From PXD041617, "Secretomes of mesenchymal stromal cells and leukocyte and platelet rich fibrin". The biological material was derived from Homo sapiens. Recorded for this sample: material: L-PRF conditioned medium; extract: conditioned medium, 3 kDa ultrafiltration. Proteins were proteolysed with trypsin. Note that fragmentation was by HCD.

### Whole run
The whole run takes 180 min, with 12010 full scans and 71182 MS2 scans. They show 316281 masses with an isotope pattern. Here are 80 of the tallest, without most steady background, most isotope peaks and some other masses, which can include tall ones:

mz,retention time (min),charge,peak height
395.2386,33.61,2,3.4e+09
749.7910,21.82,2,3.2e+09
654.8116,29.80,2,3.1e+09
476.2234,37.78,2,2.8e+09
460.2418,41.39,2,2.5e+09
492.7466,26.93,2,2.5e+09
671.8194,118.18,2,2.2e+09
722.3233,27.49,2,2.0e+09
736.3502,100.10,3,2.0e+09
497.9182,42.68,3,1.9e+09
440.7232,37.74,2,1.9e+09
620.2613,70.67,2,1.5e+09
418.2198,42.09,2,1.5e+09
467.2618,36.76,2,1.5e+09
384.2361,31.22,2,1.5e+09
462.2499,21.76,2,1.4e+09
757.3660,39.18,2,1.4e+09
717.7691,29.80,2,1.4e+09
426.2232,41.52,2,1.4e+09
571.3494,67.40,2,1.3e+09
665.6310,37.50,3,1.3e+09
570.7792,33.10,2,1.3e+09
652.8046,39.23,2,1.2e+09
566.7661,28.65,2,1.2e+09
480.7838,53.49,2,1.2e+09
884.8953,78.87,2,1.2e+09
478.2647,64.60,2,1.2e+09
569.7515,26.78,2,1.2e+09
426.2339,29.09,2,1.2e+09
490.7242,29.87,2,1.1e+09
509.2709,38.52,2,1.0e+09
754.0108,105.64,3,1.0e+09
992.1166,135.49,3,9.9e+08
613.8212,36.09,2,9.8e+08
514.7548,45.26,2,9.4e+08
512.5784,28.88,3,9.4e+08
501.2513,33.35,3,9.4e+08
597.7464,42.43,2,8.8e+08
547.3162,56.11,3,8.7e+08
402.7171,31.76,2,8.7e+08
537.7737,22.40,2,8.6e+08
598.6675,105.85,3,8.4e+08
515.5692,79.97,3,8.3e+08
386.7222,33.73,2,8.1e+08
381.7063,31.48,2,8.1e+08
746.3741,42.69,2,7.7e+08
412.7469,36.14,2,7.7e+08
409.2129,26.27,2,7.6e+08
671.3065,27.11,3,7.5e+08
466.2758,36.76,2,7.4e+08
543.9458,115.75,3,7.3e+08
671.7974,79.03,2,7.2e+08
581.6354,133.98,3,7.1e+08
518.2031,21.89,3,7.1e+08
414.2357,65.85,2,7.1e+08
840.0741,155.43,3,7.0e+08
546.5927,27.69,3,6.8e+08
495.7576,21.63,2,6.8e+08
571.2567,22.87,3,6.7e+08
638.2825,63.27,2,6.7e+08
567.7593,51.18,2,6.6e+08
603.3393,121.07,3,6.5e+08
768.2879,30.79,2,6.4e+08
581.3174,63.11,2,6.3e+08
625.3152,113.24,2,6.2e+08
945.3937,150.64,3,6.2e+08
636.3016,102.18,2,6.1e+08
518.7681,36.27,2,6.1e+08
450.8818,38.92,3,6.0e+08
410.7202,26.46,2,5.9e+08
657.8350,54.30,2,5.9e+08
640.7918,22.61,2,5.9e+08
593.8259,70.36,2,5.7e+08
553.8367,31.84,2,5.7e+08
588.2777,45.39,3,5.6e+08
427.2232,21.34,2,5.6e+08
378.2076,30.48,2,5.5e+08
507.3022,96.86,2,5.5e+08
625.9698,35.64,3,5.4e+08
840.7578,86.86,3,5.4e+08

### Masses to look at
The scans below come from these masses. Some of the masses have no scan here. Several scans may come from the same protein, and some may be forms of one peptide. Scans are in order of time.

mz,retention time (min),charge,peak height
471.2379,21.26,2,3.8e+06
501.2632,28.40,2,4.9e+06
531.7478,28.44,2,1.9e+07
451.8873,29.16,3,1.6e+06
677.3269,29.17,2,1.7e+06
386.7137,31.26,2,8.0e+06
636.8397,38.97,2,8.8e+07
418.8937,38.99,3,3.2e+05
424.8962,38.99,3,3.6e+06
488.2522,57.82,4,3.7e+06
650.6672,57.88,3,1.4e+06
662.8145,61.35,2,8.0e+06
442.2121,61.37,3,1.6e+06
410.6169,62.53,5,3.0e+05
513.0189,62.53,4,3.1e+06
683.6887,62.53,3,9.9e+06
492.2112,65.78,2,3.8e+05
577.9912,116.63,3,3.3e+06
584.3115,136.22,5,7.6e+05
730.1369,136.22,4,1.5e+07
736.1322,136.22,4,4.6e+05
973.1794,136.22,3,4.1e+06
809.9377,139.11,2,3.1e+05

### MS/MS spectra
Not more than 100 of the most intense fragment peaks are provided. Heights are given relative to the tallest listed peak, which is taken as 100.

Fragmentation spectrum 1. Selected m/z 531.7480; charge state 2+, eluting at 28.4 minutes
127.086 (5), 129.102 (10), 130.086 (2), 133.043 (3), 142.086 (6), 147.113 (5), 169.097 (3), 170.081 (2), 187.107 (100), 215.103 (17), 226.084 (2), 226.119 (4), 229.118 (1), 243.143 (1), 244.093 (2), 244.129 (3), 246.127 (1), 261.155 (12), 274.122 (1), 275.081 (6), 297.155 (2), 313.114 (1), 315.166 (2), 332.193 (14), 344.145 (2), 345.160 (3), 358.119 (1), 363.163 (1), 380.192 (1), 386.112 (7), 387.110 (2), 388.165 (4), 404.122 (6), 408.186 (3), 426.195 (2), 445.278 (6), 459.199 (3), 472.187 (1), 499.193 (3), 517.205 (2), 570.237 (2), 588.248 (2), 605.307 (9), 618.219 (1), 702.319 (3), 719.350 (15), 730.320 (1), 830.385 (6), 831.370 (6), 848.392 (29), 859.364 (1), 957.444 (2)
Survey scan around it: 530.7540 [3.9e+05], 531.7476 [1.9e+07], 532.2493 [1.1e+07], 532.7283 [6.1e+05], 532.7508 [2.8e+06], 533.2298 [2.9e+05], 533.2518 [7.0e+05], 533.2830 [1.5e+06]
Candidate: DVENC[Carbamidomethyl]LANK (99%)
Source protein: Alpha-2-macroglobulin (A2M, P01023)
Matched peaks:
- y1, 147.113
- y2, 261.155
- y3, 332.193
- y4, 445.278
- y5, 605.307
- y6, 719.350
- y7, 848.392
- b2, 215.103
- b3, 344.145
- b5, 618.219
- y1-H2O, 129.102
- y1-NH3, 130.086
- y2-H2O, 243.143
- y2-NH3, 244.129
- y3-NH3, 315.166
- y6-NH3, 702.319
- y7-H2O, 830.385
- y7-NH3, 831.370
- a2, 187.107
- internal EN-H2O, 226.084
- internal VE, 229.118
- internal EN, 244.093
- internal C[Carbamidomethyl]L-CO, 246.127
- internal C[Carbamidomethyl]L, 274.122
- internal NC[Carbamidomethyl], 275.081
- internal C[Carbamidomethyl]LA, 345.160
- internal ENC[Carbamidomethyl]-H2O, 386.112
- internal NC[Carbamidomethyl]L, 388.165
- internal ENC[Carbamidomethyl], 404.122
- internal NC[Carbamidomethyl]LA, 459.199
- internal ENC[Carbamidomethyl]L, 517.205
- imm. C(cam), 133.043

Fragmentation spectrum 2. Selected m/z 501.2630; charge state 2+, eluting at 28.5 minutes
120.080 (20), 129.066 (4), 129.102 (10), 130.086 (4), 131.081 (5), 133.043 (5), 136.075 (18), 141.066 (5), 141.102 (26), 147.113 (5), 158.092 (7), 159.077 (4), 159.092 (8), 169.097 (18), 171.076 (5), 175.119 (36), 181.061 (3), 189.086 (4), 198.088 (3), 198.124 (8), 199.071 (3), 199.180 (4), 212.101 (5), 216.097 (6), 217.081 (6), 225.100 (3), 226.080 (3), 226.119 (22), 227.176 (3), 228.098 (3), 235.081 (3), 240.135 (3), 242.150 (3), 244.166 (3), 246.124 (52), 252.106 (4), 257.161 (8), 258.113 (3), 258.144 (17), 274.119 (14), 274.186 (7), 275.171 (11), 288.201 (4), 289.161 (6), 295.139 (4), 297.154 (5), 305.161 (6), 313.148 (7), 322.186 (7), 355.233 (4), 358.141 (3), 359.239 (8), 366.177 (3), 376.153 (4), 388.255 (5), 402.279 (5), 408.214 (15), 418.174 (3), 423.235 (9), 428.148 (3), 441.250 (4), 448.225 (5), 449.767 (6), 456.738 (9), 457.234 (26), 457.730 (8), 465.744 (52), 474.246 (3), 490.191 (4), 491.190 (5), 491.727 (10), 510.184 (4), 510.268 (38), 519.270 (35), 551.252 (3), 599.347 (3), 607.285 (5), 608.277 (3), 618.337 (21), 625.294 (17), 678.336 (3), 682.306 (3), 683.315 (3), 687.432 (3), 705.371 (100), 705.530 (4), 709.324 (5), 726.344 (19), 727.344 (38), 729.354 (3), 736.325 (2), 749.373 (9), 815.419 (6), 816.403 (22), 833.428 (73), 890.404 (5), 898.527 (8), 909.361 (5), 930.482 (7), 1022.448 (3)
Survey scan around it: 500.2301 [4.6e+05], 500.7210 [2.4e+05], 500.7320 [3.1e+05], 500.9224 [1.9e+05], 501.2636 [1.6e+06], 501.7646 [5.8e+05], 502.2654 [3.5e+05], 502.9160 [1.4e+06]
Candidate: APQSVC[Carbamidomethyl]ALR (99%)
Source protein: Alpha-2-macroglobulin (A2M, P01023)
Matched peaks:
- y1, 175.119
- y2, 288.201
- y3, 359.239
- y4, 519.270
- y5, 618.337
- y6, 705.371
- y7, 833.428
- y8, 930.482
- y8^2, 465.744
- b2, 169.097
- b3, 297.154
- y1-NH3, 158.092
- y7-H2O, 815.419
- y7-NH3, 816.403
- y7-H2O^2, 408.214
- y8-H2O^2, 456.738
- y8-NH3^2, 457.234
- b4-H2O, 366.177
- a2, 141.102
- internal QS-H2O, 198.088
- internal PQ-CO, 198.124
- internal QS, 216.097
- internal PQ, 226.119
- internal PQS-H2O, 295.139
- internal PQS, 313.148
- internal SVC[Carbamidomethyl]A, 418.174
- imm. C(cam), 133.043

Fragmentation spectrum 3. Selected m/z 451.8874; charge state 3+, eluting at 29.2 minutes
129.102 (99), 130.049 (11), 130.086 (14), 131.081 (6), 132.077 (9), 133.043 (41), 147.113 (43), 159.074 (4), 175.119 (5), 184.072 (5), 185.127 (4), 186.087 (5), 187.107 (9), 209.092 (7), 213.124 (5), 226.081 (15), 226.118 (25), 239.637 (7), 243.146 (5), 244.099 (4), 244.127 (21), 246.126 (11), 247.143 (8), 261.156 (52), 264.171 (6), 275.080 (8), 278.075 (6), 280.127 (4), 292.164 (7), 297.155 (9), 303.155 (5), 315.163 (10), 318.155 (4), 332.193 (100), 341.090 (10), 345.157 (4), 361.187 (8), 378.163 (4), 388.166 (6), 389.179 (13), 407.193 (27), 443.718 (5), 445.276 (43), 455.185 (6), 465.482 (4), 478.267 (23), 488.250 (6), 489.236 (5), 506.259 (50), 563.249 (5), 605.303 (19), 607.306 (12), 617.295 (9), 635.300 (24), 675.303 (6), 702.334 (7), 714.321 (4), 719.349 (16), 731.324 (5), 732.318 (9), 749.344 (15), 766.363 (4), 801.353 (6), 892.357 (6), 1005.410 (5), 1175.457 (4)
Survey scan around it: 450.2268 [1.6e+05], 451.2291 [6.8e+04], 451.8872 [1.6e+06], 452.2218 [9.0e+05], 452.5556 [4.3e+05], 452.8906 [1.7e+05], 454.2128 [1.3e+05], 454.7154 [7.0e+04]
Against scan 1, this peptide measures about 291.16 Da heavier. Recurring here: scan 1's y1, y2, y3, y4, y5 and y6. Moved by the same mass: scan 1's b2 to 506.259 (b4 here), b3 to 635.300 (b5 here).
Candidate: KYDVENC[Carbamidomethyl]LANK (99%)
Source protein: Alpha-2-macroglobulin (A2M, P01023)
Matched peaks:
- y1, 147.113
- y2, 261.156
- y2^2, 131.081
- y3, 332.193
- y4, 445.276
- y5, 605.303
- y5^2, 303.155
- y6, 719.349
- b2, 292.164
- b3, 407.193
- b4, 506.259
- b5, 635.300
- b5^2, 318.155
- b6, 749.344
- b7^2, 455.185
- y1-H2O, 129.102
- y1-NH3, 130.086
- y2-H2O, 243.146
- y2-NH3, 244.127
- y3-NH3, 315.163
- y6-NH3, 702.334
- b3-H2O, 389.179
- b4-H2O, 488.250
- b4-NH3, 489.236
- b5-H2O, 617.295
- b6-H2O, 731.324
- b6-NH3, 732.318
- b7-NH3, 892.357
- a2, 264.171
- a4, 478.267
- a5, 607.306
- internal LA, 185.127
- internal AN, 186.087
- internal NC[Carbamidomethyl], 275.080
- internal C[Carbamidomethyl]LA, 345.157
- internal YDV, 378.163
- internal NC[Carbamidomethyl]L, 388.166
- imm. C(cam), 133.043

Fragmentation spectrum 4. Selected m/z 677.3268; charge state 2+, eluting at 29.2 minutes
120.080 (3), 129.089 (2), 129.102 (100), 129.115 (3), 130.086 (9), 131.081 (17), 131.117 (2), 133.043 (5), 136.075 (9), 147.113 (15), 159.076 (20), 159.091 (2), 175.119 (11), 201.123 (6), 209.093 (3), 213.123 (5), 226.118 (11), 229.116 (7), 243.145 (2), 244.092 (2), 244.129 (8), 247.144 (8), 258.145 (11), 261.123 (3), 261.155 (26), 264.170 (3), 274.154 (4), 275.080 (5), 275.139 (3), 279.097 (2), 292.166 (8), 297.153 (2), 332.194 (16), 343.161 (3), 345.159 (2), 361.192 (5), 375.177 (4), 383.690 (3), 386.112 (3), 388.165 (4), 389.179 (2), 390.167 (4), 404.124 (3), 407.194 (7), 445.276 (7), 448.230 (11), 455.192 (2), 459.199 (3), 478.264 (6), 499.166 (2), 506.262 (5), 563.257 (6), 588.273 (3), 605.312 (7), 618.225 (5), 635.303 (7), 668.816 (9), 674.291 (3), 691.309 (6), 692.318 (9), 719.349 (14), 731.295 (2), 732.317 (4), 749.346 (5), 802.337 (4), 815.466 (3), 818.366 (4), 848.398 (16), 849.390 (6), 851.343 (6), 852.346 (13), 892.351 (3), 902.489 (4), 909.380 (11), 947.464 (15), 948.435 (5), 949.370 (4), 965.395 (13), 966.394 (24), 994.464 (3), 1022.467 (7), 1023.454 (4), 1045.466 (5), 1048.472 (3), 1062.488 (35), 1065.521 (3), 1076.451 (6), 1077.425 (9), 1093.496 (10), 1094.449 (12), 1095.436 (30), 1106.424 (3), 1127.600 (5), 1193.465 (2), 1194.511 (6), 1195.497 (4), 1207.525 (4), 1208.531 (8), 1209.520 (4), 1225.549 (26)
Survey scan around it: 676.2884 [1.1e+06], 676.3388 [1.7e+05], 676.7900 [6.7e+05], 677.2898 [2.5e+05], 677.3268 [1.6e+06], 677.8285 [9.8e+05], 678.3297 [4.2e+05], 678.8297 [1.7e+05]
Same neutral mass as scan 3, at another charge and at about the same time. The peaks in common include scan 3's b6, b7^2, y1, y2, y3, y4, y5 and y6.
Candidate: KYDVENC[Carbamidomethyl]LANK (99%)
Source protein: Alpha-2-macroglobulin (A2M, P01023)
Matched peaks:
- y1, 147.113
- y2, 261.155
- y3, 332.194
- y4, 445.276
- y5, 605.312
- y6, 719.349
- y7, 848.398
- y8, 947.464
- y9, 1062.488
- y10, 1225.549
- b2, 292.166
- b3, 407.194
- b4, 506.262
- b5, 635.303
- b6, 749.346
- b6^2, 375.177
- b7, 909.380
- b7^2, 455.192
- b8, 1022.467
- b9, 1093.496
- b10, 1207.525
- y1-H2O, 129.102
- y1-NH3, 130.086
- y2-H2O, 243.145
- y2-NH3, 244.129
- y5-NH3, 588.273
- y9-NH3, 1045.466
- y10-NH3, 1208.531
- b2-H2O, 274.154
- b2-NH3, 275.139
- b3-H2O, 389.179
- b3-NH3, 390.167
- b6-NH3, 732.317
- b7-NH3, 892.351
- a2, 264.170
- a4, 478.264
- a8, 994.464
- prec-NH3^2, 668.816
- internal EN, 244.092
- internal NC[Carbamidomethyl], 275.080
- internal YD, 279.097
- internal VEN, 343.161
- internal C[Carbamidomethyl]LA, 345.159
- internal ENC[Carbamidomethyl]-H2O, 386.112
- internal NC[Carbamidomethyl]L, 388.165
- internal ENC[Carbamidomethyl], 404.124
- internal NC[Carbamidomethyl]LA, 459.199
- imm. C(cam), 133.043
- imm. Y, 136.075

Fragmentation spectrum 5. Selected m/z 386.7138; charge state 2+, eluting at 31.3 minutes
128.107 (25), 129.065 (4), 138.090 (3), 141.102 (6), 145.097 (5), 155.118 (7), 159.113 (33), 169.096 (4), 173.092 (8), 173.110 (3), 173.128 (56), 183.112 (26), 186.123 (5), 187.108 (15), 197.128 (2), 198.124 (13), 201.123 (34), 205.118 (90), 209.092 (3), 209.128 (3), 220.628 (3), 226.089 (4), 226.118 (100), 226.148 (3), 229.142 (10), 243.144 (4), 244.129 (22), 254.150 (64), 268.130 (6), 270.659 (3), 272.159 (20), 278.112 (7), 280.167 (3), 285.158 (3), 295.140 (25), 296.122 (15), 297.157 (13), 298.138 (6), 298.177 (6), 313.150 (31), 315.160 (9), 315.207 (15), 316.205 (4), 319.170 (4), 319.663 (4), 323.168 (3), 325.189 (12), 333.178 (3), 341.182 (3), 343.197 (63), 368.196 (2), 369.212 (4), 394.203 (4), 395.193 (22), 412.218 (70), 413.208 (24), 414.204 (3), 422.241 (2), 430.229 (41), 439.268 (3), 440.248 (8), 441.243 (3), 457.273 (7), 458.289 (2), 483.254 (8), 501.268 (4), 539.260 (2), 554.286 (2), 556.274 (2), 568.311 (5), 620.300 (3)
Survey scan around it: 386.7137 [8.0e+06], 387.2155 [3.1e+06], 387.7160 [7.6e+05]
Candidate: VTAAPQSV (95%)
Source protein: Alpha-2-macroglobulin (A2M, P01023)
Matched peaks:
- y2, 205.118
- y3, 333.178
- y4, 430.229
- y5, 501.268
- b2, 201.123
- b3, 272.159
- b4, 343.197
- b5, 440.248
- b6, 568.311
- y2-H2O, 187.108
- y4-H2O, 412.218
- y4-NH3, 413.208
- y5-H2O, 483.254
- y6-H2O, 554.286
- b2-H2O, 183.112
- b3-H2O, 254.150
- b4-H2O, 325.189
- b5-H2O, 422.241
- a2, 173.128
- internal AP-CO, 141.102
- internal TA-CO, 145.097
- internal AP, 169.096
- internal TA, 173.092
- internal PQ-CO, 198.124
- internal PQ, 226.118
- internal TAA, 244.129
- internal PQS-H2O, 295.140
- internal APQ, 297.157
- internal PQS, 313.150
- internal TAAP, 341.182
- internal AAPQ, 368.196

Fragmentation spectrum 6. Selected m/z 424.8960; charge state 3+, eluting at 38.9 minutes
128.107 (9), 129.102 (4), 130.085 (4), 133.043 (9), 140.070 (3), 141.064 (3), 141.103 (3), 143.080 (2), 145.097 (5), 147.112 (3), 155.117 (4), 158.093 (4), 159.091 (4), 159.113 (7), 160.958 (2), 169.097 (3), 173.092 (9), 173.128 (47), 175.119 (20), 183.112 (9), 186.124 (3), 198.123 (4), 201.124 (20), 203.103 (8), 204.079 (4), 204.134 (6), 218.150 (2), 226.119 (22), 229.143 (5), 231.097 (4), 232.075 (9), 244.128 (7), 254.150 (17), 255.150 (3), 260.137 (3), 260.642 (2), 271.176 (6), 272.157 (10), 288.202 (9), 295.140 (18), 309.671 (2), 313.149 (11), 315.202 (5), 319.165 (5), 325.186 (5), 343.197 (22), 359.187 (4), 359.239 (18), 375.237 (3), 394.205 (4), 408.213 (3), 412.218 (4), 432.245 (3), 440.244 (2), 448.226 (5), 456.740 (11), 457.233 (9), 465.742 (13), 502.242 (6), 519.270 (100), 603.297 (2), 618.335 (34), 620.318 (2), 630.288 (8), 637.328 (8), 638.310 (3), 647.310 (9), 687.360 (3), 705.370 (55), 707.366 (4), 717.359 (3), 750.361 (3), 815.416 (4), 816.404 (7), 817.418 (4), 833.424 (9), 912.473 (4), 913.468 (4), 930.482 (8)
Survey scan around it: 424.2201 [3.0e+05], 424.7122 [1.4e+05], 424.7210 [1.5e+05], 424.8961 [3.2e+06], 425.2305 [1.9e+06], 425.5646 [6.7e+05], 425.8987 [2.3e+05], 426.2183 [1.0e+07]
Relative to scan 2, the neutral mass is about 271.15 Da heavier. Shared peaks include that scan's y2, y3, y4, y5, y6, y7, y8 and y8^2. Moved by the same mass: scan 2's b2 to 440.244 (b5 here).
Candidate: VTAAPQSVC[Carbamidomethyl]ALR (99%)
Source protein: Alpha-2-macroglobulin (A2M, P01023)
Matched peaks:
- y1, 175.119
- y2, 288.202
- y3, 359.239
- y4, 519.270
- y4^2, 260.137
- y5, 618.335
- y5^2, 309.671
- y6, 705.370
- y7, 833.424
- y8, 930.482
- y8^2, 465.742
- b2, 201.124
- b3, 272.157
- b4, 343.197
- b5, 440.244
- y1-NH3, 158.093
- y2-NH3, 271.176
- y4-NH3, 502.242
- y6-H2O, 687.360
- y7-H2O, 815.416
- y7-NH3, 816.404
- y7-H2O^2, 408.213
- y8-H2O, 912.473
- y8-H2O^2, 456.740
- y8-NH3^2, 457.233
- b2-H2O, 183.112
- b3-H2O, 254.150
- b4-H2O, 325.186
- b7-H2O, 637.328
- b7-NH3, 638.310
- a2, 173.128
- a4, 315.202
- internal AP-CO, 141.103
- internal AA, 143.080
- internal TA-CO, 145.097
- internal AP, 169.097
- internal TA, 173.092
- internal PQ-CO, 198.123
- internal C[Carbamidomethyl]A-CO, 204.079
- internal PQ, 226.119
- internal C[Carbamidomethyl]A, 232.075
- internal TAA, 244.128
- internal PQS-H2O, 295.140
- internal PQS, 313.149
- internal PQSV, 412.218
- imm. C(cam), 133.043

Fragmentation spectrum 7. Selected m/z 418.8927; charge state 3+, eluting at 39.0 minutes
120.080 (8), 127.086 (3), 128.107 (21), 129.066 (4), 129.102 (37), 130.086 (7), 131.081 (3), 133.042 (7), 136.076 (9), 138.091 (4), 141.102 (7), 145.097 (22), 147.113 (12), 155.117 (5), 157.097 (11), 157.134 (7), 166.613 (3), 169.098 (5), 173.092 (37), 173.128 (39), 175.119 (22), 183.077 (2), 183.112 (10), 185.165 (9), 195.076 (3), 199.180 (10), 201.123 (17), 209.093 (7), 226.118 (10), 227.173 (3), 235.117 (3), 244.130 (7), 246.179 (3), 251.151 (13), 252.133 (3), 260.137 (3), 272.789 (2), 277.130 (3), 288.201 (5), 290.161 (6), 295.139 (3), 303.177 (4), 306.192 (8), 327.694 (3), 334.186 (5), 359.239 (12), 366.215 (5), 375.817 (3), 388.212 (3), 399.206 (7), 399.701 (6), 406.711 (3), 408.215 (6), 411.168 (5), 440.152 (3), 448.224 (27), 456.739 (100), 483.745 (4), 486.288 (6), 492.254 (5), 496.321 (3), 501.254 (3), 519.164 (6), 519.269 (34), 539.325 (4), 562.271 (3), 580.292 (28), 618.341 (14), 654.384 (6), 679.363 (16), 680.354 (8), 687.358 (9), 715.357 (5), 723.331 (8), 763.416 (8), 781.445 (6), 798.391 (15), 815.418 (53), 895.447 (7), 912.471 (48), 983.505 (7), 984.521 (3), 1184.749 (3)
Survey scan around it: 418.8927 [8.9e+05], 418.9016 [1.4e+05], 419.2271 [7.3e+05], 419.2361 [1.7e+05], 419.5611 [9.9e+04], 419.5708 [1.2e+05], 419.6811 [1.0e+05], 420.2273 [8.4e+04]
Against scan 6, this peptide measures about 18.01 Da lighter. The peaks in common include scan 6's b2, y1, y2, y3, y4, y4^2 and y5. Shifted by that mass, divided by the ion's charge: that scan's y6 to 687.358, y7 to 815.418, y8 to 912.471, y8^2 to 456.739.
Candidate: VTAAPQS[Dehydrated]VC[Carbamidomethyl]ALR (90%)
Source protein: Alpha-2-macroglobulin (A2M, P01023)
Matched peaks:
- y1, 175.119
- y2, 288.201
- y3, 359.239
- y4, 519.269
- y4^2, 260.137
- y5, 618.341
- y6, 687.358
- y7, 815.418
- y7^2, 408.215
- y8, 912.471
- y8^2, 456.739
- y9, 983.505
- y9^2, 492.254
- b2, 201.123
- y7-NH3, 798.391
- y7-H2O^2, 399.206
- y7-NH3^2, 399.701
- y8-NH3, 895.447
- y8-NH3^2, 448.224
- y9-NH3^2, 483.745
- b2-H2O, 183.112
- a2, 173.128
- internal AP-CO, 141.102
- internal TA-CO, 145.097
- internal AP, 169.098
- internal TA, 173.092
- internal PQ, 226.118
- internal TAA, 244.130
- internal PQS[Dehydrated]-H2O, 277.130
- internal PQS[Dehydrated], 295.139
- imm. C(cam), 133.042

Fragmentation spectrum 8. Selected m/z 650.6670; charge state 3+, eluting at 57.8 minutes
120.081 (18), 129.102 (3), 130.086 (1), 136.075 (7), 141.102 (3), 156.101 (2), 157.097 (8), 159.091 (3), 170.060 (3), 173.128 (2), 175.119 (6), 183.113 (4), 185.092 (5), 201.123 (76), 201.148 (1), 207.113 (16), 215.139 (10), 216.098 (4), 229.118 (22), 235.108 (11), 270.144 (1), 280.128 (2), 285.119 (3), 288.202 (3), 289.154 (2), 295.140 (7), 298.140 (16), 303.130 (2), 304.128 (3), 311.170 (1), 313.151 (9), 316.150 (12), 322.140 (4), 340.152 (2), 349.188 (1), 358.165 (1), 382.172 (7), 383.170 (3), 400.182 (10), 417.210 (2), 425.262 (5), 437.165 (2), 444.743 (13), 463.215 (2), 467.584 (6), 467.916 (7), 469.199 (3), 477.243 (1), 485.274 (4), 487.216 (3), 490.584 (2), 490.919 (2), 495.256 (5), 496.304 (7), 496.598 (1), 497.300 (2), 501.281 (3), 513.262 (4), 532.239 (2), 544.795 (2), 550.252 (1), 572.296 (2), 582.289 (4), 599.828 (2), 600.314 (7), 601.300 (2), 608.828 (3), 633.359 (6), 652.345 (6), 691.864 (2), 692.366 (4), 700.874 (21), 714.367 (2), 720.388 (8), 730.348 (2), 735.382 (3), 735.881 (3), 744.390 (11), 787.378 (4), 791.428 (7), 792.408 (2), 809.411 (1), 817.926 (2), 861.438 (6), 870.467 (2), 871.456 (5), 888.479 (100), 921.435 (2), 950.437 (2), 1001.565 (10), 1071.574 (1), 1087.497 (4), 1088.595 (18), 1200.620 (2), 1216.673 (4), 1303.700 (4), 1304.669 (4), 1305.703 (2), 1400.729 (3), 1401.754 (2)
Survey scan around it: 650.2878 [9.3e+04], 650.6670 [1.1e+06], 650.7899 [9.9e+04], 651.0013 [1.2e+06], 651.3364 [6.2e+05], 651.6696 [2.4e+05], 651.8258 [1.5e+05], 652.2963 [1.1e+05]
Candidate: DLSFSPSQSLPASHAHLR (99%)
Source protein: Alpha-2-macroglobulin (A2M, P01023)
Matched peaks:
- y1, 175.119
- y2, 288.202
- y3, 425.262
- y4, 496.304
- y5, 633.359
- y6, 720.388
- y7, 791.428
- y8, 888.479
- y8^2, 444.743
- y9, 1001.565
- y9^2, 501.281
- y10, 1088.595
- y10^2, 544.795
- y11^2, 608.828
- y12, 1303.700
- y12^2, 652.345
- y13, 1400.729
- y13^2, 700.874
- y14^2, 744.390
- y15^2, 817.926
- y16^2, 861.438
- b2, 229.118
- b3, 316.150
- b4, 463.215
- b5, 550.252
- y8-H2O, 870.467
- y8-NH3, 871.456
- y10-NH3, 1071.574
- y11-H2O^2, 599.828
- y11-NH3^2, 600.314
- y13-H2O^2, 691.864
- y13-NH3^2, 692.366
- y14-H2O^2, 735.382
- y14-NH3^2, 735.881
- y15-NH3^2, 809.411
- b3-H2O, 298.140
- b5-H2O, 532.239
- a2, 201.123
- internal SP-CO, 157.097
- internal SP, 185.092
- internal SF-CO, 207.113
- internal SQ, 216.098
- internal SF, 235.108
- internal SQS-H2O, 285.119
- internal PSQ-H2O, 295.140
- internal SQS, 303.130
- internal SFS-H2O, 304.128
- internal PSQ, 313.151
- internal SFS, 322.140
- internal SPSQ, 400.182
- imm. F, 120.081

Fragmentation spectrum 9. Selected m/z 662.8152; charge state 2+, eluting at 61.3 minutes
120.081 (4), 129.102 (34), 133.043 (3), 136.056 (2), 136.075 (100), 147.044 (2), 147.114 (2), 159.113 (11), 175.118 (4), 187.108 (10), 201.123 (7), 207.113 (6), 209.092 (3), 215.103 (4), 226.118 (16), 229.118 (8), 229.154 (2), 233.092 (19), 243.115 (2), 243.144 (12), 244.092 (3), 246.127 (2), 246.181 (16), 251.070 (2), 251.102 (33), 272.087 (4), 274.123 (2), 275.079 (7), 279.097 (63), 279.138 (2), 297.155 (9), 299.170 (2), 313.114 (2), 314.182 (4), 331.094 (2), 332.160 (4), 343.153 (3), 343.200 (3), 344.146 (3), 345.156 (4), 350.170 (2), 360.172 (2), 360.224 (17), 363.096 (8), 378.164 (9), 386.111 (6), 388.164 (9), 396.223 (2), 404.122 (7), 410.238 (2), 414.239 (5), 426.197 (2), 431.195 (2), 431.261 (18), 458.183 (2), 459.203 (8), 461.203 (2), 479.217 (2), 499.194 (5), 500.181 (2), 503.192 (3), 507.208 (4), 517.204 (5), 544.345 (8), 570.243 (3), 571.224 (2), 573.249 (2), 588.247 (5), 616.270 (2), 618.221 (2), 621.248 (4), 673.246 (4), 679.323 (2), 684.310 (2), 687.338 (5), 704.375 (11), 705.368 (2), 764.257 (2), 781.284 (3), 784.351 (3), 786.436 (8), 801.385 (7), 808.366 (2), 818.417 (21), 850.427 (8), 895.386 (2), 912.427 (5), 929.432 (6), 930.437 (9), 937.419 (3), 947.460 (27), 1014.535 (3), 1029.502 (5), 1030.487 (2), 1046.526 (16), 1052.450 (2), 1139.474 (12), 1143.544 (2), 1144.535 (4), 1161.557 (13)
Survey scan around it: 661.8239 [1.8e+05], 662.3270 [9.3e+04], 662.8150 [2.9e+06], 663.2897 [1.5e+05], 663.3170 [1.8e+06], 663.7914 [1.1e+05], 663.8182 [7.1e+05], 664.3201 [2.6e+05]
Candidate: YDVENC[Carbamidomethyl]LANKV (99%)
Source protein: Alpha-2-macroglobulin (A2M, P01023)
Matched peaks:
- y2, 246.181
- y3, 360.224
- y4, 431.261
- y5, 544.345
- y6, 704.375
- y7, 818.417
- y8, 947.460
- y9, 1046.526
- y10, 1161.557
- b2, 279.097
- b3, 378.164
- b4, 507.208
- b5, 621.248
- b6, 781.284
- y2-NH3, 229.154
- y3-NH3, 343.200
- y4-NH3, 414.239
- y7-NH3, 801.385
- y8-NH3, 930.437
- y9-NH3, 1029.502
- y10-H2O, 1143.544
- y10-NH3, 1144.535
- b6-NH3, 764.257
- a2, 251.102
- a3, 350.170
- a4, 479.217
- internal DV-CO, 187.108
- internal VE-CO, 201.123
- internal DV, 215.103
- internal VE, 229.118
- internal NK, 243.144
- internal EN, 244.092
- internal C[Carbamidomethyl]L-CO, 246.127
- internal C[Carbamidomethyl]L, 274.123
- internal NC[Carbamidomethyl], 275.079
- internal LAN, 299.170
- internal ANK, 314.182
- internal DVE, 344.146
- internal C[Carbamidomethyl]LA, 345.156
- internal ENC[Carbamidomethyl]-H2O, 386.111
- internal NC[Carbamidomethyl]L, 388.164
- internal ENC[Carbamidomethyl], 404.122
- internal NC[Carbamidomethyl]LA, 459.203
- internal VENC[Carbamidomethyl], 503.192
- internal ENC[Carbamidomethyl]L, 517.204
- imm. C(cam), 133.043
- imm. Y, 136.075

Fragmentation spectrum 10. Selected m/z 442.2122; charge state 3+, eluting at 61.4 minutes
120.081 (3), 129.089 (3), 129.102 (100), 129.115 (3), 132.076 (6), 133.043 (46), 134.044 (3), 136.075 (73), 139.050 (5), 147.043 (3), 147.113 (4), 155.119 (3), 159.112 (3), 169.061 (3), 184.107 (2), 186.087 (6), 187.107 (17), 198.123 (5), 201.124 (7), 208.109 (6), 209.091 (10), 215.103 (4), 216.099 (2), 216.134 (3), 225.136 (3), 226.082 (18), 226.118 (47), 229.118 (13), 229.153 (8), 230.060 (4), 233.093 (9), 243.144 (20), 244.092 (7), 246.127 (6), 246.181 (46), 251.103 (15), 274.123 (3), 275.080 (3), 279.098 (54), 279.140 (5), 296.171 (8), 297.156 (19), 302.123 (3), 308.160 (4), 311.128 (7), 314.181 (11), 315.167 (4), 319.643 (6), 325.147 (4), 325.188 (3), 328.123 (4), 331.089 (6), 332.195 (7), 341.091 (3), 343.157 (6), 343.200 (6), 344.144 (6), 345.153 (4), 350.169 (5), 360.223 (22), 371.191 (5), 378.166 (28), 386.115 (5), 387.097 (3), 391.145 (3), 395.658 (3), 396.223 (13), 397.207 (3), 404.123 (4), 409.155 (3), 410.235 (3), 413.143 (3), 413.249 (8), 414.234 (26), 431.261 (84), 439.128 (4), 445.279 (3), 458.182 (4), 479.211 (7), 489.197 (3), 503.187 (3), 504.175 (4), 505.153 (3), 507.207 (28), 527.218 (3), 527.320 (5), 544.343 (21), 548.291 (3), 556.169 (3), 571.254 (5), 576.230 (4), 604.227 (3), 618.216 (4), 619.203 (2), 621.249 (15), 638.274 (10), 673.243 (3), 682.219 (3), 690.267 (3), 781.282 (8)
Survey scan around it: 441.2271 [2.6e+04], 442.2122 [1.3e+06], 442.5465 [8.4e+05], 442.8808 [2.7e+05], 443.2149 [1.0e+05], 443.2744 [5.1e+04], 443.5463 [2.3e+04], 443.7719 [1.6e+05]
Same neutral mass as scan 9, at another charge and at about the same time. Recurring here: scan 9's b3, b4, b5, b6, y2, y3, y4 and y5.
Candidate: YDVENC[Carbamidomethyl]LANKV (99%)
Source protein: Alpha-2-macroglobulin (A2M, P01023)
Matched peaks:
- y2, 246.181
- y3, 360.223
- y4, 431.261
- y4^2, 216.134
- y5, 544.343
- b2, 279.098
- b3, 378.166
- b4, 507.207
- b5, 621.249
- b6, 781.282
- y2-NH3, 229.153
- y3-NH3, 343.200
- y4-H2O, 413.249
- y4-NH3, 414.234
- y5-NH3, 527.320
- b4-H2O, 489.197
- b5-NH3, 604.227
- a2, 251.103
- a3, 350.169
- a4, 479.211
- internal AN, 186.087
- internal DV-CO, 187.107
- internal VE-CO, 201.124
- internal DV, 215.103
- internal EN-CO, 216.099
- internal EN-H2O, 226.082
- internal VE, 229.118
- internal NK, 243.144
- internal EN, 244.092
- internal C[Carbamidomethyl]L-CO, 246.127
- internal C[Carbamidomethyl]L, 274.123
- internal NC[Carbamidomethyl], 275.080
- internal ANK, 314.181
- internal DVE, 344.144
- internal ENC[Carbamidomethyl]-H2O, 386.115
- internal ENC[Carbamidomethyl], 404.123
- internal VENC[Carbamidomethyl], 503.187
- imm. C(cam), 133.043
- imm. Y, 136.075
- imm. C(cam) 13C, 134.044

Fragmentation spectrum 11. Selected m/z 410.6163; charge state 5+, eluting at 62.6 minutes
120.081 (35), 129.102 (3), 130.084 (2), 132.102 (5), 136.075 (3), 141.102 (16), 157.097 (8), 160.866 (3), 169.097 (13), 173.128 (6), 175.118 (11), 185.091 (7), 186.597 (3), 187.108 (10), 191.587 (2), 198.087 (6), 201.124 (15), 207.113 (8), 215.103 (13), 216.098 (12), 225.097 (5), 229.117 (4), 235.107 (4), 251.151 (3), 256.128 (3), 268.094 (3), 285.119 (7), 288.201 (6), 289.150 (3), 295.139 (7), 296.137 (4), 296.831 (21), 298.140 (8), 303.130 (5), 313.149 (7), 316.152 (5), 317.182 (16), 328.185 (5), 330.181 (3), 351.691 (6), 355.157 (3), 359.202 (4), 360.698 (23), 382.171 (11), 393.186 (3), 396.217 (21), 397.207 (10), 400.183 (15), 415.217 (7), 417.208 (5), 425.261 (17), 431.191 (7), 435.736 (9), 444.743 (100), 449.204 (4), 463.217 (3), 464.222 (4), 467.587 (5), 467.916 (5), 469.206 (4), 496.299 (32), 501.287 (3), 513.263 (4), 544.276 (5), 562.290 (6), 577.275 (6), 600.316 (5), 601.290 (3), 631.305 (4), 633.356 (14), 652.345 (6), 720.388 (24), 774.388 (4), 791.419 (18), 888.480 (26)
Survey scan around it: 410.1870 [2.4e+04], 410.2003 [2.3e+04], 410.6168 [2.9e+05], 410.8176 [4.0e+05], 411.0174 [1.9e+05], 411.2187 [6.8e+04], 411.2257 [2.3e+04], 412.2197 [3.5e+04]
Compared with scan 8, the neutral mass is about 99.07 Da heavier. Recurring here: that scan's y4, y5, y6, y7, y8, y8^2, y9^2 and y12^2. Shifted by that mass: that scan's b2 to 328.185 (b3 here), b3 to 415.217 (b4 here), b4 to 562.290 (b5 here).
Candidate: VDLSFSPSQSLPASHAHLR (99%)
Source protein: Alpha-2-macroglobulin (A2M, P01023)
Matched peaks:
- y1, 175.118
- y2, 288.201
- y3, 425.261
- y4, 496.299
- y5, 633.356
- y5^2, 317.182
- y6, 720.388
- y6^2, 360.698
- y7, 791.419
- y7^2, 396.217
- y8, 888.480
- y8^2, 444.743
- y8^3, 296.831
- y9^2, 501.287
- y12^2, 652.345
- y13^3, 467.587
- b2, 215.103
- b3, 328.185
- b4, 415.217
- b5, 562.290
- y6-H2O^2, 351.691
- y8-H2O^2, 435.736
- y11-NH3^2, 600.316
- b4-H2O, 397.207
- b5-H2O, 544.276
- b6-H2O, 631.305
- a2, 187.108
- internal PA-CO, 141.102
- internal SP-CO, 157.097
- internal PA, 169.097
- internal LS-CO, 173.128
- internal SP, 185.091
- internal SQ-H2O, 198.087
- internal LS, 201.124
- internal SF-CO, 207.113
- internal SQ, 216.098
- internal SH, 225.097
- internal DL, 229.117
- internal SF, 235.107
- internal HL, 251.151
- internal PAS, 256.128
- internal SQS-H2O, 285.119
- internal PSQ-H2O, 295.139
- internal ASH, 296.137
- internal DLS-H2O, 298.140
- internal SQS, 303.130
- internal PSQ, 313.149
- internal DLS, 316.152
- internal PASH, 393.186
- internal SPSQ, 400.183
- internal DLSF, 463.217
- internal PASHA, 464.222
- internal PSQSL, 513.263
- imm. F, 120.081

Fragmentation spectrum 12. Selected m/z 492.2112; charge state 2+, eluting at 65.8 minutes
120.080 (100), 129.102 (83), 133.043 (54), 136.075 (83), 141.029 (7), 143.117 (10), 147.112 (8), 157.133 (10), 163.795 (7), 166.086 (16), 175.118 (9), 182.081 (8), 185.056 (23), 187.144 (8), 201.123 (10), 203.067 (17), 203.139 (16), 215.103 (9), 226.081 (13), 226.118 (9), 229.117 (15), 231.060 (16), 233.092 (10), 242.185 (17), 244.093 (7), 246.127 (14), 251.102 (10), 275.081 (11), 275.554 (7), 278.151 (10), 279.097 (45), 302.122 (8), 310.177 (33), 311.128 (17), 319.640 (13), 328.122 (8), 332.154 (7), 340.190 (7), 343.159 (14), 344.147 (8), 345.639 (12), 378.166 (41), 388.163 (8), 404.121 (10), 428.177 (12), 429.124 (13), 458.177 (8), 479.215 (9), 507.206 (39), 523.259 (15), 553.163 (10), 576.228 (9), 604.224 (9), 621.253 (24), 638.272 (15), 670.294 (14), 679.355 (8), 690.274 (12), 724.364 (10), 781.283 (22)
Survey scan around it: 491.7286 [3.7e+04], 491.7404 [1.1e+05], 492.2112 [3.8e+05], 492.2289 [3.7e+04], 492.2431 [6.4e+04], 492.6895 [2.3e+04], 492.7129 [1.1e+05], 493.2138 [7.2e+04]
Compared with scan 10, this peptide measures about 341.21 Da lighter. Recurring here: that scan's b2, b3, b4, b5 and b6. Moved by the same mass: scan 10's y5 to 203.139 (y2 here).
Candidate: YDVENC[Carbamidomethyl]LA (95%)
Source protein: Alpha-2-macroglobulin (A2M, P01023)
Matched peaks:
- y2, 203.139
- b2, 279.097
- b3, 378.166
- b4, 507.206
- b5, 621.253
- b6, 781.283
- b5-NH3, 604.224
- a2, 251.102
- a4, 479.215
- internal VEN, 343.159
- internal DVE, 344.147
- internal NC[Carbamidomethyl]L, 388.163
- internal ENC[Carbamidomethyl], 404.121
- imm. C(cam), 133.043
- imm. Y, 136.075

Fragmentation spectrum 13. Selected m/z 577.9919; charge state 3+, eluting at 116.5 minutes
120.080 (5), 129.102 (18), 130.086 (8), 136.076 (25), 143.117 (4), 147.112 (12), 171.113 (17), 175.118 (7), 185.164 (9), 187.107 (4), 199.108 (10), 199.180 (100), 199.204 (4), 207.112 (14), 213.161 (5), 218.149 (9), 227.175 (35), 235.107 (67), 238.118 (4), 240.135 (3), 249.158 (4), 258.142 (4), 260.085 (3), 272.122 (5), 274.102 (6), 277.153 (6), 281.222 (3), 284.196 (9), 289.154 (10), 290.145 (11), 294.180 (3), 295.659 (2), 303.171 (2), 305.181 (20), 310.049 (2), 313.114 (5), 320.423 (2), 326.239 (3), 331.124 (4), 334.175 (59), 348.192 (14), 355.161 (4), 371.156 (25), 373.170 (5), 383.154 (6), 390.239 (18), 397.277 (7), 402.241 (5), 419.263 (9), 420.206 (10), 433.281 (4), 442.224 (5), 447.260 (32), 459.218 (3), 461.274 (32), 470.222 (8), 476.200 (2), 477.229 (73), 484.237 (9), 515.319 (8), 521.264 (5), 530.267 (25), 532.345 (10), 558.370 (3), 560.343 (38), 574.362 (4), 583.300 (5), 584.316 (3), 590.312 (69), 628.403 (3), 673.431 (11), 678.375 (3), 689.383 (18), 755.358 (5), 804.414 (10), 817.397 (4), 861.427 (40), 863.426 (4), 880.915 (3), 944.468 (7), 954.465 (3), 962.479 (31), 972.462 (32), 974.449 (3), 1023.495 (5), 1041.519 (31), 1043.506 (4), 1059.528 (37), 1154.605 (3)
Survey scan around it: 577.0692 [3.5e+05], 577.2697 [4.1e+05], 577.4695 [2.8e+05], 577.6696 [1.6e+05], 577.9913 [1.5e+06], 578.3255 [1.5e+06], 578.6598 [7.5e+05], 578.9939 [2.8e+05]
Candidate: LIYAVLPTGDVIGDSAK (99%)
Source protein: Alpha-2-macroglobulin (A2M, P01023)
Matched peaks:
- y1, 147.112
- y2, 218.149
- y3, 305.181
- y4, 420.206
- y5, 477.229
- y6, 590.312
- y6^2, 295.659
- y7, 689.383
- y8, 804.414
- y9, 861.427
- y10, 962.479
- y11, 1059.528
- y11^2, 530.267
- b2, 227.175
- b3, 390.239
- b4, 461.274
- b5, 560.343
- b6, 673.431
- y1-H2O, 129.102
- y1-NH3, 130.086
- y5-H2O, 459.218
- y10-H2O, 944.468
- y11-H2O, 1041.519
- y11-H2O^2, 521.264
- y12-H2O, 1154.605
- a2, 199.180
- a4, 433.281
- a5, 532.345
- internal AV-CO, 143.117
- internal AV, 171.113
- internal VL-CO, 185.164
- internal PT, 199.108
- internal YA-CO, 207.112
- internal VL, 213.161
- internal YA, 235.107
- internal IY-CO, 249.158
- internal GDS, 260.085
- internal GDV, 272.122
- internal TGD, 274.102
- internal IY, 277.153
- internal AVL, 284.196
- internal GDSA, 331.124
- internal YAV, 334.175
- internal IYA, 348.192
- internal PTGD, 371.156
- internal TGDV, 373.170
- internal IYAV, 447.260
- internal PTGDV, 470.222
- imm. Y, 136.076

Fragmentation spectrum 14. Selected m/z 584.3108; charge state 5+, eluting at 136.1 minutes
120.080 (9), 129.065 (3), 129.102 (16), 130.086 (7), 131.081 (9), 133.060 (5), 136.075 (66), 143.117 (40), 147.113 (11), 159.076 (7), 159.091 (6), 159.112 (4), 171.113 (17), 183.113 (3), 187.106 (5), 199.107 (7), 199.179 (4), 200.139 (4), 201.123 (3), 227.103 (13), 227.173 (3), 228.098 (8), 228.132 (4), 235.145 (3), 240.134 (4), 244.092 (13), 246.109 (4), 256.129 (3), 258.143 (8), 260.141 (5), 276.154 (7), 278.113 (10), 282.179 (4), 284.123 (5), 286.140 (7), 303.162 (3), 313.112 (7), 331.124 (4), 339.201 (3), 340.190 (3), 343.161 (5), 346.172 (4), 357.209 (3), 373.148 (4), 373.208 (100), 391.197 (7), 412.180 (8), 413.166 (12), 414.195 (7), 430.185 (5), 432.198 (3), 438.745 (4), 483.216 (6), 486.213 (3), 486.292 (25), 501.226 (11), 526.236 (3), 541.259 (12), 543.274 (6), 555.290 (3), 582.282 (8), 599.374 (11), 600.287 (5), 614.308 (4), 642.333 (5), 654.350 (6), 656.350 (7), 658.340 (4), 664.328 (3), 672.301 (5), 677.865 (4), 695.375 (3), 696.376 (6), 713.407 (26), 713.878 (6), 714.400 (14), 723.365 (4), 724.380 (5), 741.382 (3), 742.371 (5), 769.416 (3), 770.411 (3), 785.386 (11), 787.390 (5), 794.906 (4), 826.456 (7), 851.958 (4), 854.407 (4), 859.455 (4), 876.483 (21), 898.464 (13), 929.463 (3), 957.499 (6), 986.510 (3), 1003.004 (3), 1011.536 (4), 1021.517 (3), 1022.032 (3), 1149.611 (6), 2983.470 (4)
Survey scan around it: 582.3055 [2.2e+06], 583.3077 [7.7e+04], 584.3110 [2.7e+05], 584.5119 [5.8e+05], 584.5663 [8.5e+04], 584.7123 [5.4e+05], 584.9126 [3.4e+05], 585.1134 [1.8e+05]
Candidate: AVDQSVLLMKPDAELSASSVYNLLPEK (99%)
Source protein: Alpha-2-macroglobulin (A2M, P01023)
Matched peaks:
- y1, 147.113
- y2, 276.154
- y3, 373.208
- y3^2, 187.106
- y4, 486.292
- y5, 599.374
- y6, 713.407
- y6^2, 357.209
- y7, 876.483
- y7^2, 438.745
- y10, 1149.611
- y12^2, 654.350
- b2, 171.113
- b3, 286.140
- b4, 414.195
- b5, 501.226
- b8, 826.456
- b9, 957.499
- b20^2, 1021.517
- y1-H2O, 129.102
- y1-NH3, 130.086
- y7-NH3, 859.455
- b5-H2O, 483.216
- b6-H2O, 582.282
- b7-H2O, 695.375
- a2, 143.117
- a3, 258.143
- internal SA-CO, 131.081
- internal SA, 159.076
- internal LS-H2O, 183.113
- internal PE-CO, 199.107
- internal LL-CO, 199.179
- internal NL-CO, 200.139
- internal LS, 201.123
- internal PE, 227.103
- internal LL, 227.173
- internal SAS-H2O, 228.098
- internal NL, 228.132
- internal DQ, 244.092
- internal SAS, 246.109
- internal MK, 260.141
- internal YN, 278.113
- internal PDA, 284.123
- internal DQS-H2O, 313.112
- internal DQS, 331.124
- internal VDQ, 343.161
- internal YNL, 391.197
- internal PDAE, 413.166
- imm. Y, 136.075

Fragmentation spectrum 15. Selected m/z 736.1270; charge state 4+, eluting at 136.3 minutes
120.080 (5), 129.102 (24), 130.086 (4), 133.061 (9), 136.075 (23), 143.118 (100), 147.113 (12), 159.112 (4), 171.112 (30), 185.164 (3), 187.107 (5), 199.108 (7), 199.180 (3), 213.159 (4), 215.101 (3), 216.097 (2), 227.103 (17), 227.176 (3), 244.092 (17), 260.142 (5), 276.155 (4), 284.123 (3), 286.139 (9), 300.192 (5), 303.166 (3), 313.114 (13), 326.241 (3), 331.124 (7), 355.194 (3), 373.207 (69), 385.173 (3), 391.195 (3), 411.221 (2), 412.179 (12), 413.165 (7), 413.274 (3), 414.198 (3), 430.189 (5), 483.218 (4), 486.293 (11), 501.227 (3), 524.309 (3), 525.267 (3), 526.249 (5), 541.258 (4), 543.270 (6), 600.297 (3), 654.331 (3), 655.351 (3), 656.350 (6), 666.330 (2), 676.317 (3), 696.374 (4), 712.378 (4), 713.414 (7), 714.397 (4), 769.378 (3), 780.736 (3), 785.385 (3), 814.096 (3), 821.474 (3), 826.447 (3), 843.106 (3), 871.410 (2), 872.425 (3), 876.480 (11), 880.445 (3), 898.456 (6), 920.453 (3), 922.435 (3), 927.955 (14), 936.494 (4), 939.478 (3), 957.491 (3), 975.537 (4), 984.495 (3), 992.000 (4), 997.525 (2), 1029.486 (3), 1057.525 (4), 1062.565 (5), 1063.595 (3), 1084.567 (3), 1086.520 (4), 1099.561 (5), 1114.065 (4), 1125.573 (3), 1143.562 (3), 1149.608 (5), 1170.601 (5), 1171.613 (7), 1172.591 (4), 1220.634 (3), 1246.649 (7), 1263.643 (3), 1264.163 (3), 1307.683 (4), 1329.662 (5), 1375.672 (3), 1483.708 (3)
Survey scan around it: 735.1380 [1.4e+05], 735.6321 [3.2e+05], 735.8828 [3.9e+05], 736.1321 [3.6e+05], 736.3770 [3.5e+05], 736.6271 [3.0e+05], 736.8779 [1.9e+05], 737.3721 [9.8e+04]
Against scan 14, this peptide measures about 23.96 Da heavier. The peaks in common include scan 14's y1, y2, y3, y3^2, y4, y6, y7 and y10.
Candidate: AVDQSVLLMKPDAELSASSVYNLLPEK plus an aluminium ion in place of three protons (+23.958 Da), site not determined (90%)
Source protein: Alpha-2-macroglobulin (A2M, P01023)
Matched peaks:
- y1, 147.113
- y2, 276.155
- y3, 373.207
- y3^2, 187.107
- y4, 486.293
- y5^2, 300.192
- y6, 713.414
- y7, 876.480
- y8, 975.537
- y9, 1062.565
- y10, 1149.608
- y11, 1220.634
- y12, 1307.683
- y21^2, 1171.613
- b2, 171.112
- b3, 286.139
- b4, 414.198
- b5, 501.227
- b6, 600.297
- b9, 957.491
- y1-H2O, 129.102
- y1-NH3, 130.086
- y3-H2O, 355.194
- y16-H2O^2, 871.410
- y18-NH3^2, 984.495
- b5-H2O, 483.218
- b9-H2O, 939.478
- a2, 143.118
- internal VL-CO, 185.164
- internal PE-CO, 199.108
- internal LL-CO, 199.180
- internal VL, 213.159
- internal VD, 215.101
- internal QS, 216.097
- internal PE, 227.103
- internal LL, 227.176
- internal DQ, 244.092
- internal MK, 260.142
- internal DQS-H2O, 313.114
- internal VLL, 326.241
- internal DQS, 331.124
- internal YNL, 391.195
- internal SVLL, 413.274
- internal VDQS, 430.189
- imm. Y, 136.075

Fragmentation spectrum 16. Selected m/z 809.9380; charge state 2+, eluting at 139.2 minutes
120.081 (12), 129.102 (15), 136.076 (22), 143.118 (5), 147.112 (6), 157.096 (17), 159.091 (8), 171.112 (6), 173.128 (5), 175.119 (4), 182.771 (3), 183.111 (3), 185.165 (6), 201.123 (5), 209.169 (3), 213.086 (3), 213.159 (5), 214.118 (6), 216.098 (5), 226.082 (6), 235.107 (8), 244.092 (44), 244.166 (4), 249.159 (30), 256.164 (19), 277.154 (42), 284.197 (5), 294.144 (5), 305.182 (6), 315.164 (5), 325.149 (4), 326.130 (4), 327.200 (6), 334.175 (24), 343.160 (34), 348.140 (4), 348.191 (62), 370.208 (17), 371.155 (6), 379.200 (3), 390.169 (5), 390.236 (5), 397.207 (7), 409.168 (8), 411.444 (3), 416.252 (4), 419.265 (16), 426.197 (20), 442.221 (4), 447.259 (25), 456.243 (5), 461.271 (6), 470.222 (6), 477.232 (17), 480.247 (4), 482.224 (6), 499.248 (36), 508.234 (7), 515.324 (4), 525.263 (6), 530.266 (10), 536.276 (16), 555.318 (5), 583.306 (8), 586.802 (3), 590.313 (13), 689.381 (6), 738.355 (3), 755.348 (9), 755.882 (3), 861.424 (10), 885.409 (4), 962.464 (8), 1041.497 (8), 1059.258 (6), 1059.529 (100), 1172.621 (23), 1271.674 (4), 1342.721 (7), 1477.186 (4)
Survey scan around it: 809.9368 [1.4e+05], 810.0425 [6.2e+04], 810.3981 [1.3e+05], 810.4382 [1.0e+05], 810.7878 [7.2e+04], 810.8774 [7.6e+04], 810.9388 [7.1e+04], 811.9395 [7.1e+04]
Against scan 13, this peptide measures about 113.09 Da lighter. The peaks in common include scan 13's y3, y5, y6, y7, y9, y10, y11 and y11^2. Shifted by that mass: scan 13's b3 to 277.154 (b2 here), b4 to 348.191 (b3 here), b5 to 447.259 (b4 here).
Candidate: IYAVLPTGDVIGDSAK (99%)
Source protein: Alpha-2-macroglobulin (A2M, P01023)
Matched peaks:
- y1, 147.112
- y3, 305.182
- y5, 477.232
- y6, 590.313
- y7, 689.381
- y9, 861.424
- y10, 962.464
- y11, 1059.529
- y11^2, 530.266
- y12, 1172.621
- y12^2, 586.802
- y13, 1271.674
- y14, 1342.721
- b2, 277.154
- b3, 348.191
- b4, 447.259
- y1-H2O, 129.102
- y2-NH3, 201.123
- a2, 249.159
- a4, 419.265
- internal AV-CO, 143.118
- internal AV, 171.112
- internal VL-CO, 185.165
- internal VL, 213.159
- internal YA, 235.107
- internal AVL, 284.197
- internal YAV, 334.175
- internal PTGD, 371.155
- internal PTGDV, 470.222
- internal PTGDVI, 583.306
- imm. Y, 136.076

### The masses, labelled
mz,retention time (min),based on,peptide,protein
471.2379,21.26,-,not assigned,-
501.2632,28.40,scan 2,APQSVC[Carbamidomethyl]ALR,A2M
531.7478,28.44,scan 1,DVENC[Carbamidomethyl]LANK,A2M
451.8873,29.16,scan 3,KYDVENC[Carbamidomethyl]LANK,A2M
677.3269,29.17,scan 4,KYDVENC[Carbamidomethyl]LANK,A2M
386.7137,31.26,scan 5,VTAAPQSV,A2M
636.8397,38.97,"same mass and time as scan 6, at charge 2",VTAAPQSVC[Carbamidomethyl]ALR,A2M
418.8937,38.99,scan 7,VTAAPQS[Dehydrated]VC[Carbamidomethyl]ALR,A2M
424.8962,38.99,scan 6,VTAAPQSVC[Carbamidomethyl]ALR,A2M
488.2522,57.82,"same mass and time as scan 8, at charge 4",DLSFSPSQSLPASHAHLR,A2M
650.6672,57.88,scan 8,DLSFSPSQSLPASHAHLR,A2M
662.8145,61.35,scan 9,YDVENC[Carbamidomethyl]LANKV,A2M
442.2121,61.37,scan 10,YDVENC[Carbamidomethyl]LANKV,A2M
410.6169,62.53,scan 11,VDLSFSPSQSLPASHAHLR,A2M
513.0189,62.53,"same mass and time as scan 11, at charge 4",VDLSFSPSQSLPASHAHLR,A2M
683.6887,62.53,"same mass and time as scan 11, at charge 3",VDLSFSPSQSLPASHAHLR,A2M
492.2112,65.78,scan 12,YDVENC[Carbamidomethyl]LA,A2M
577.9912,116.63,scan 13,LIYAVLPTGDVIGDSAK,A2M
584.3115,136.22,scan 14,AVDQSVLLMKPDAELSASSVYNLLPEK,A2M
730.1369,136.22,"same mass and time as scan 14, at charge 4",AVDQSVLLMKPDAELSASSVYNLLPEK,A2M
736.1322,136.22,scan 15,AVDQSVLLMKPDAELSASSVYNLLPEK with an aluminium ion in place of three protons (+23.958 Da) (unlocalised),A2M
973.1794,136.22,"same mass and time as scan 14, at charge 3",AVDQSVLLMKPDAELSASSVYNLLPEK,A2M
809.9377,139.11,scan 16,IYAVLPTGDVIGDSAK,A2M

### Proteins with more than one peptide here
- Scans 1, 2, 3, 4, 5, 6, 7, 8, 9, 10, 11, 12, 13, 14, 15 and 16: 12 peptides of Alpha-2-macroglobulin (A2M, P01023). These scans cover residues 541-625 of its 1474 residues.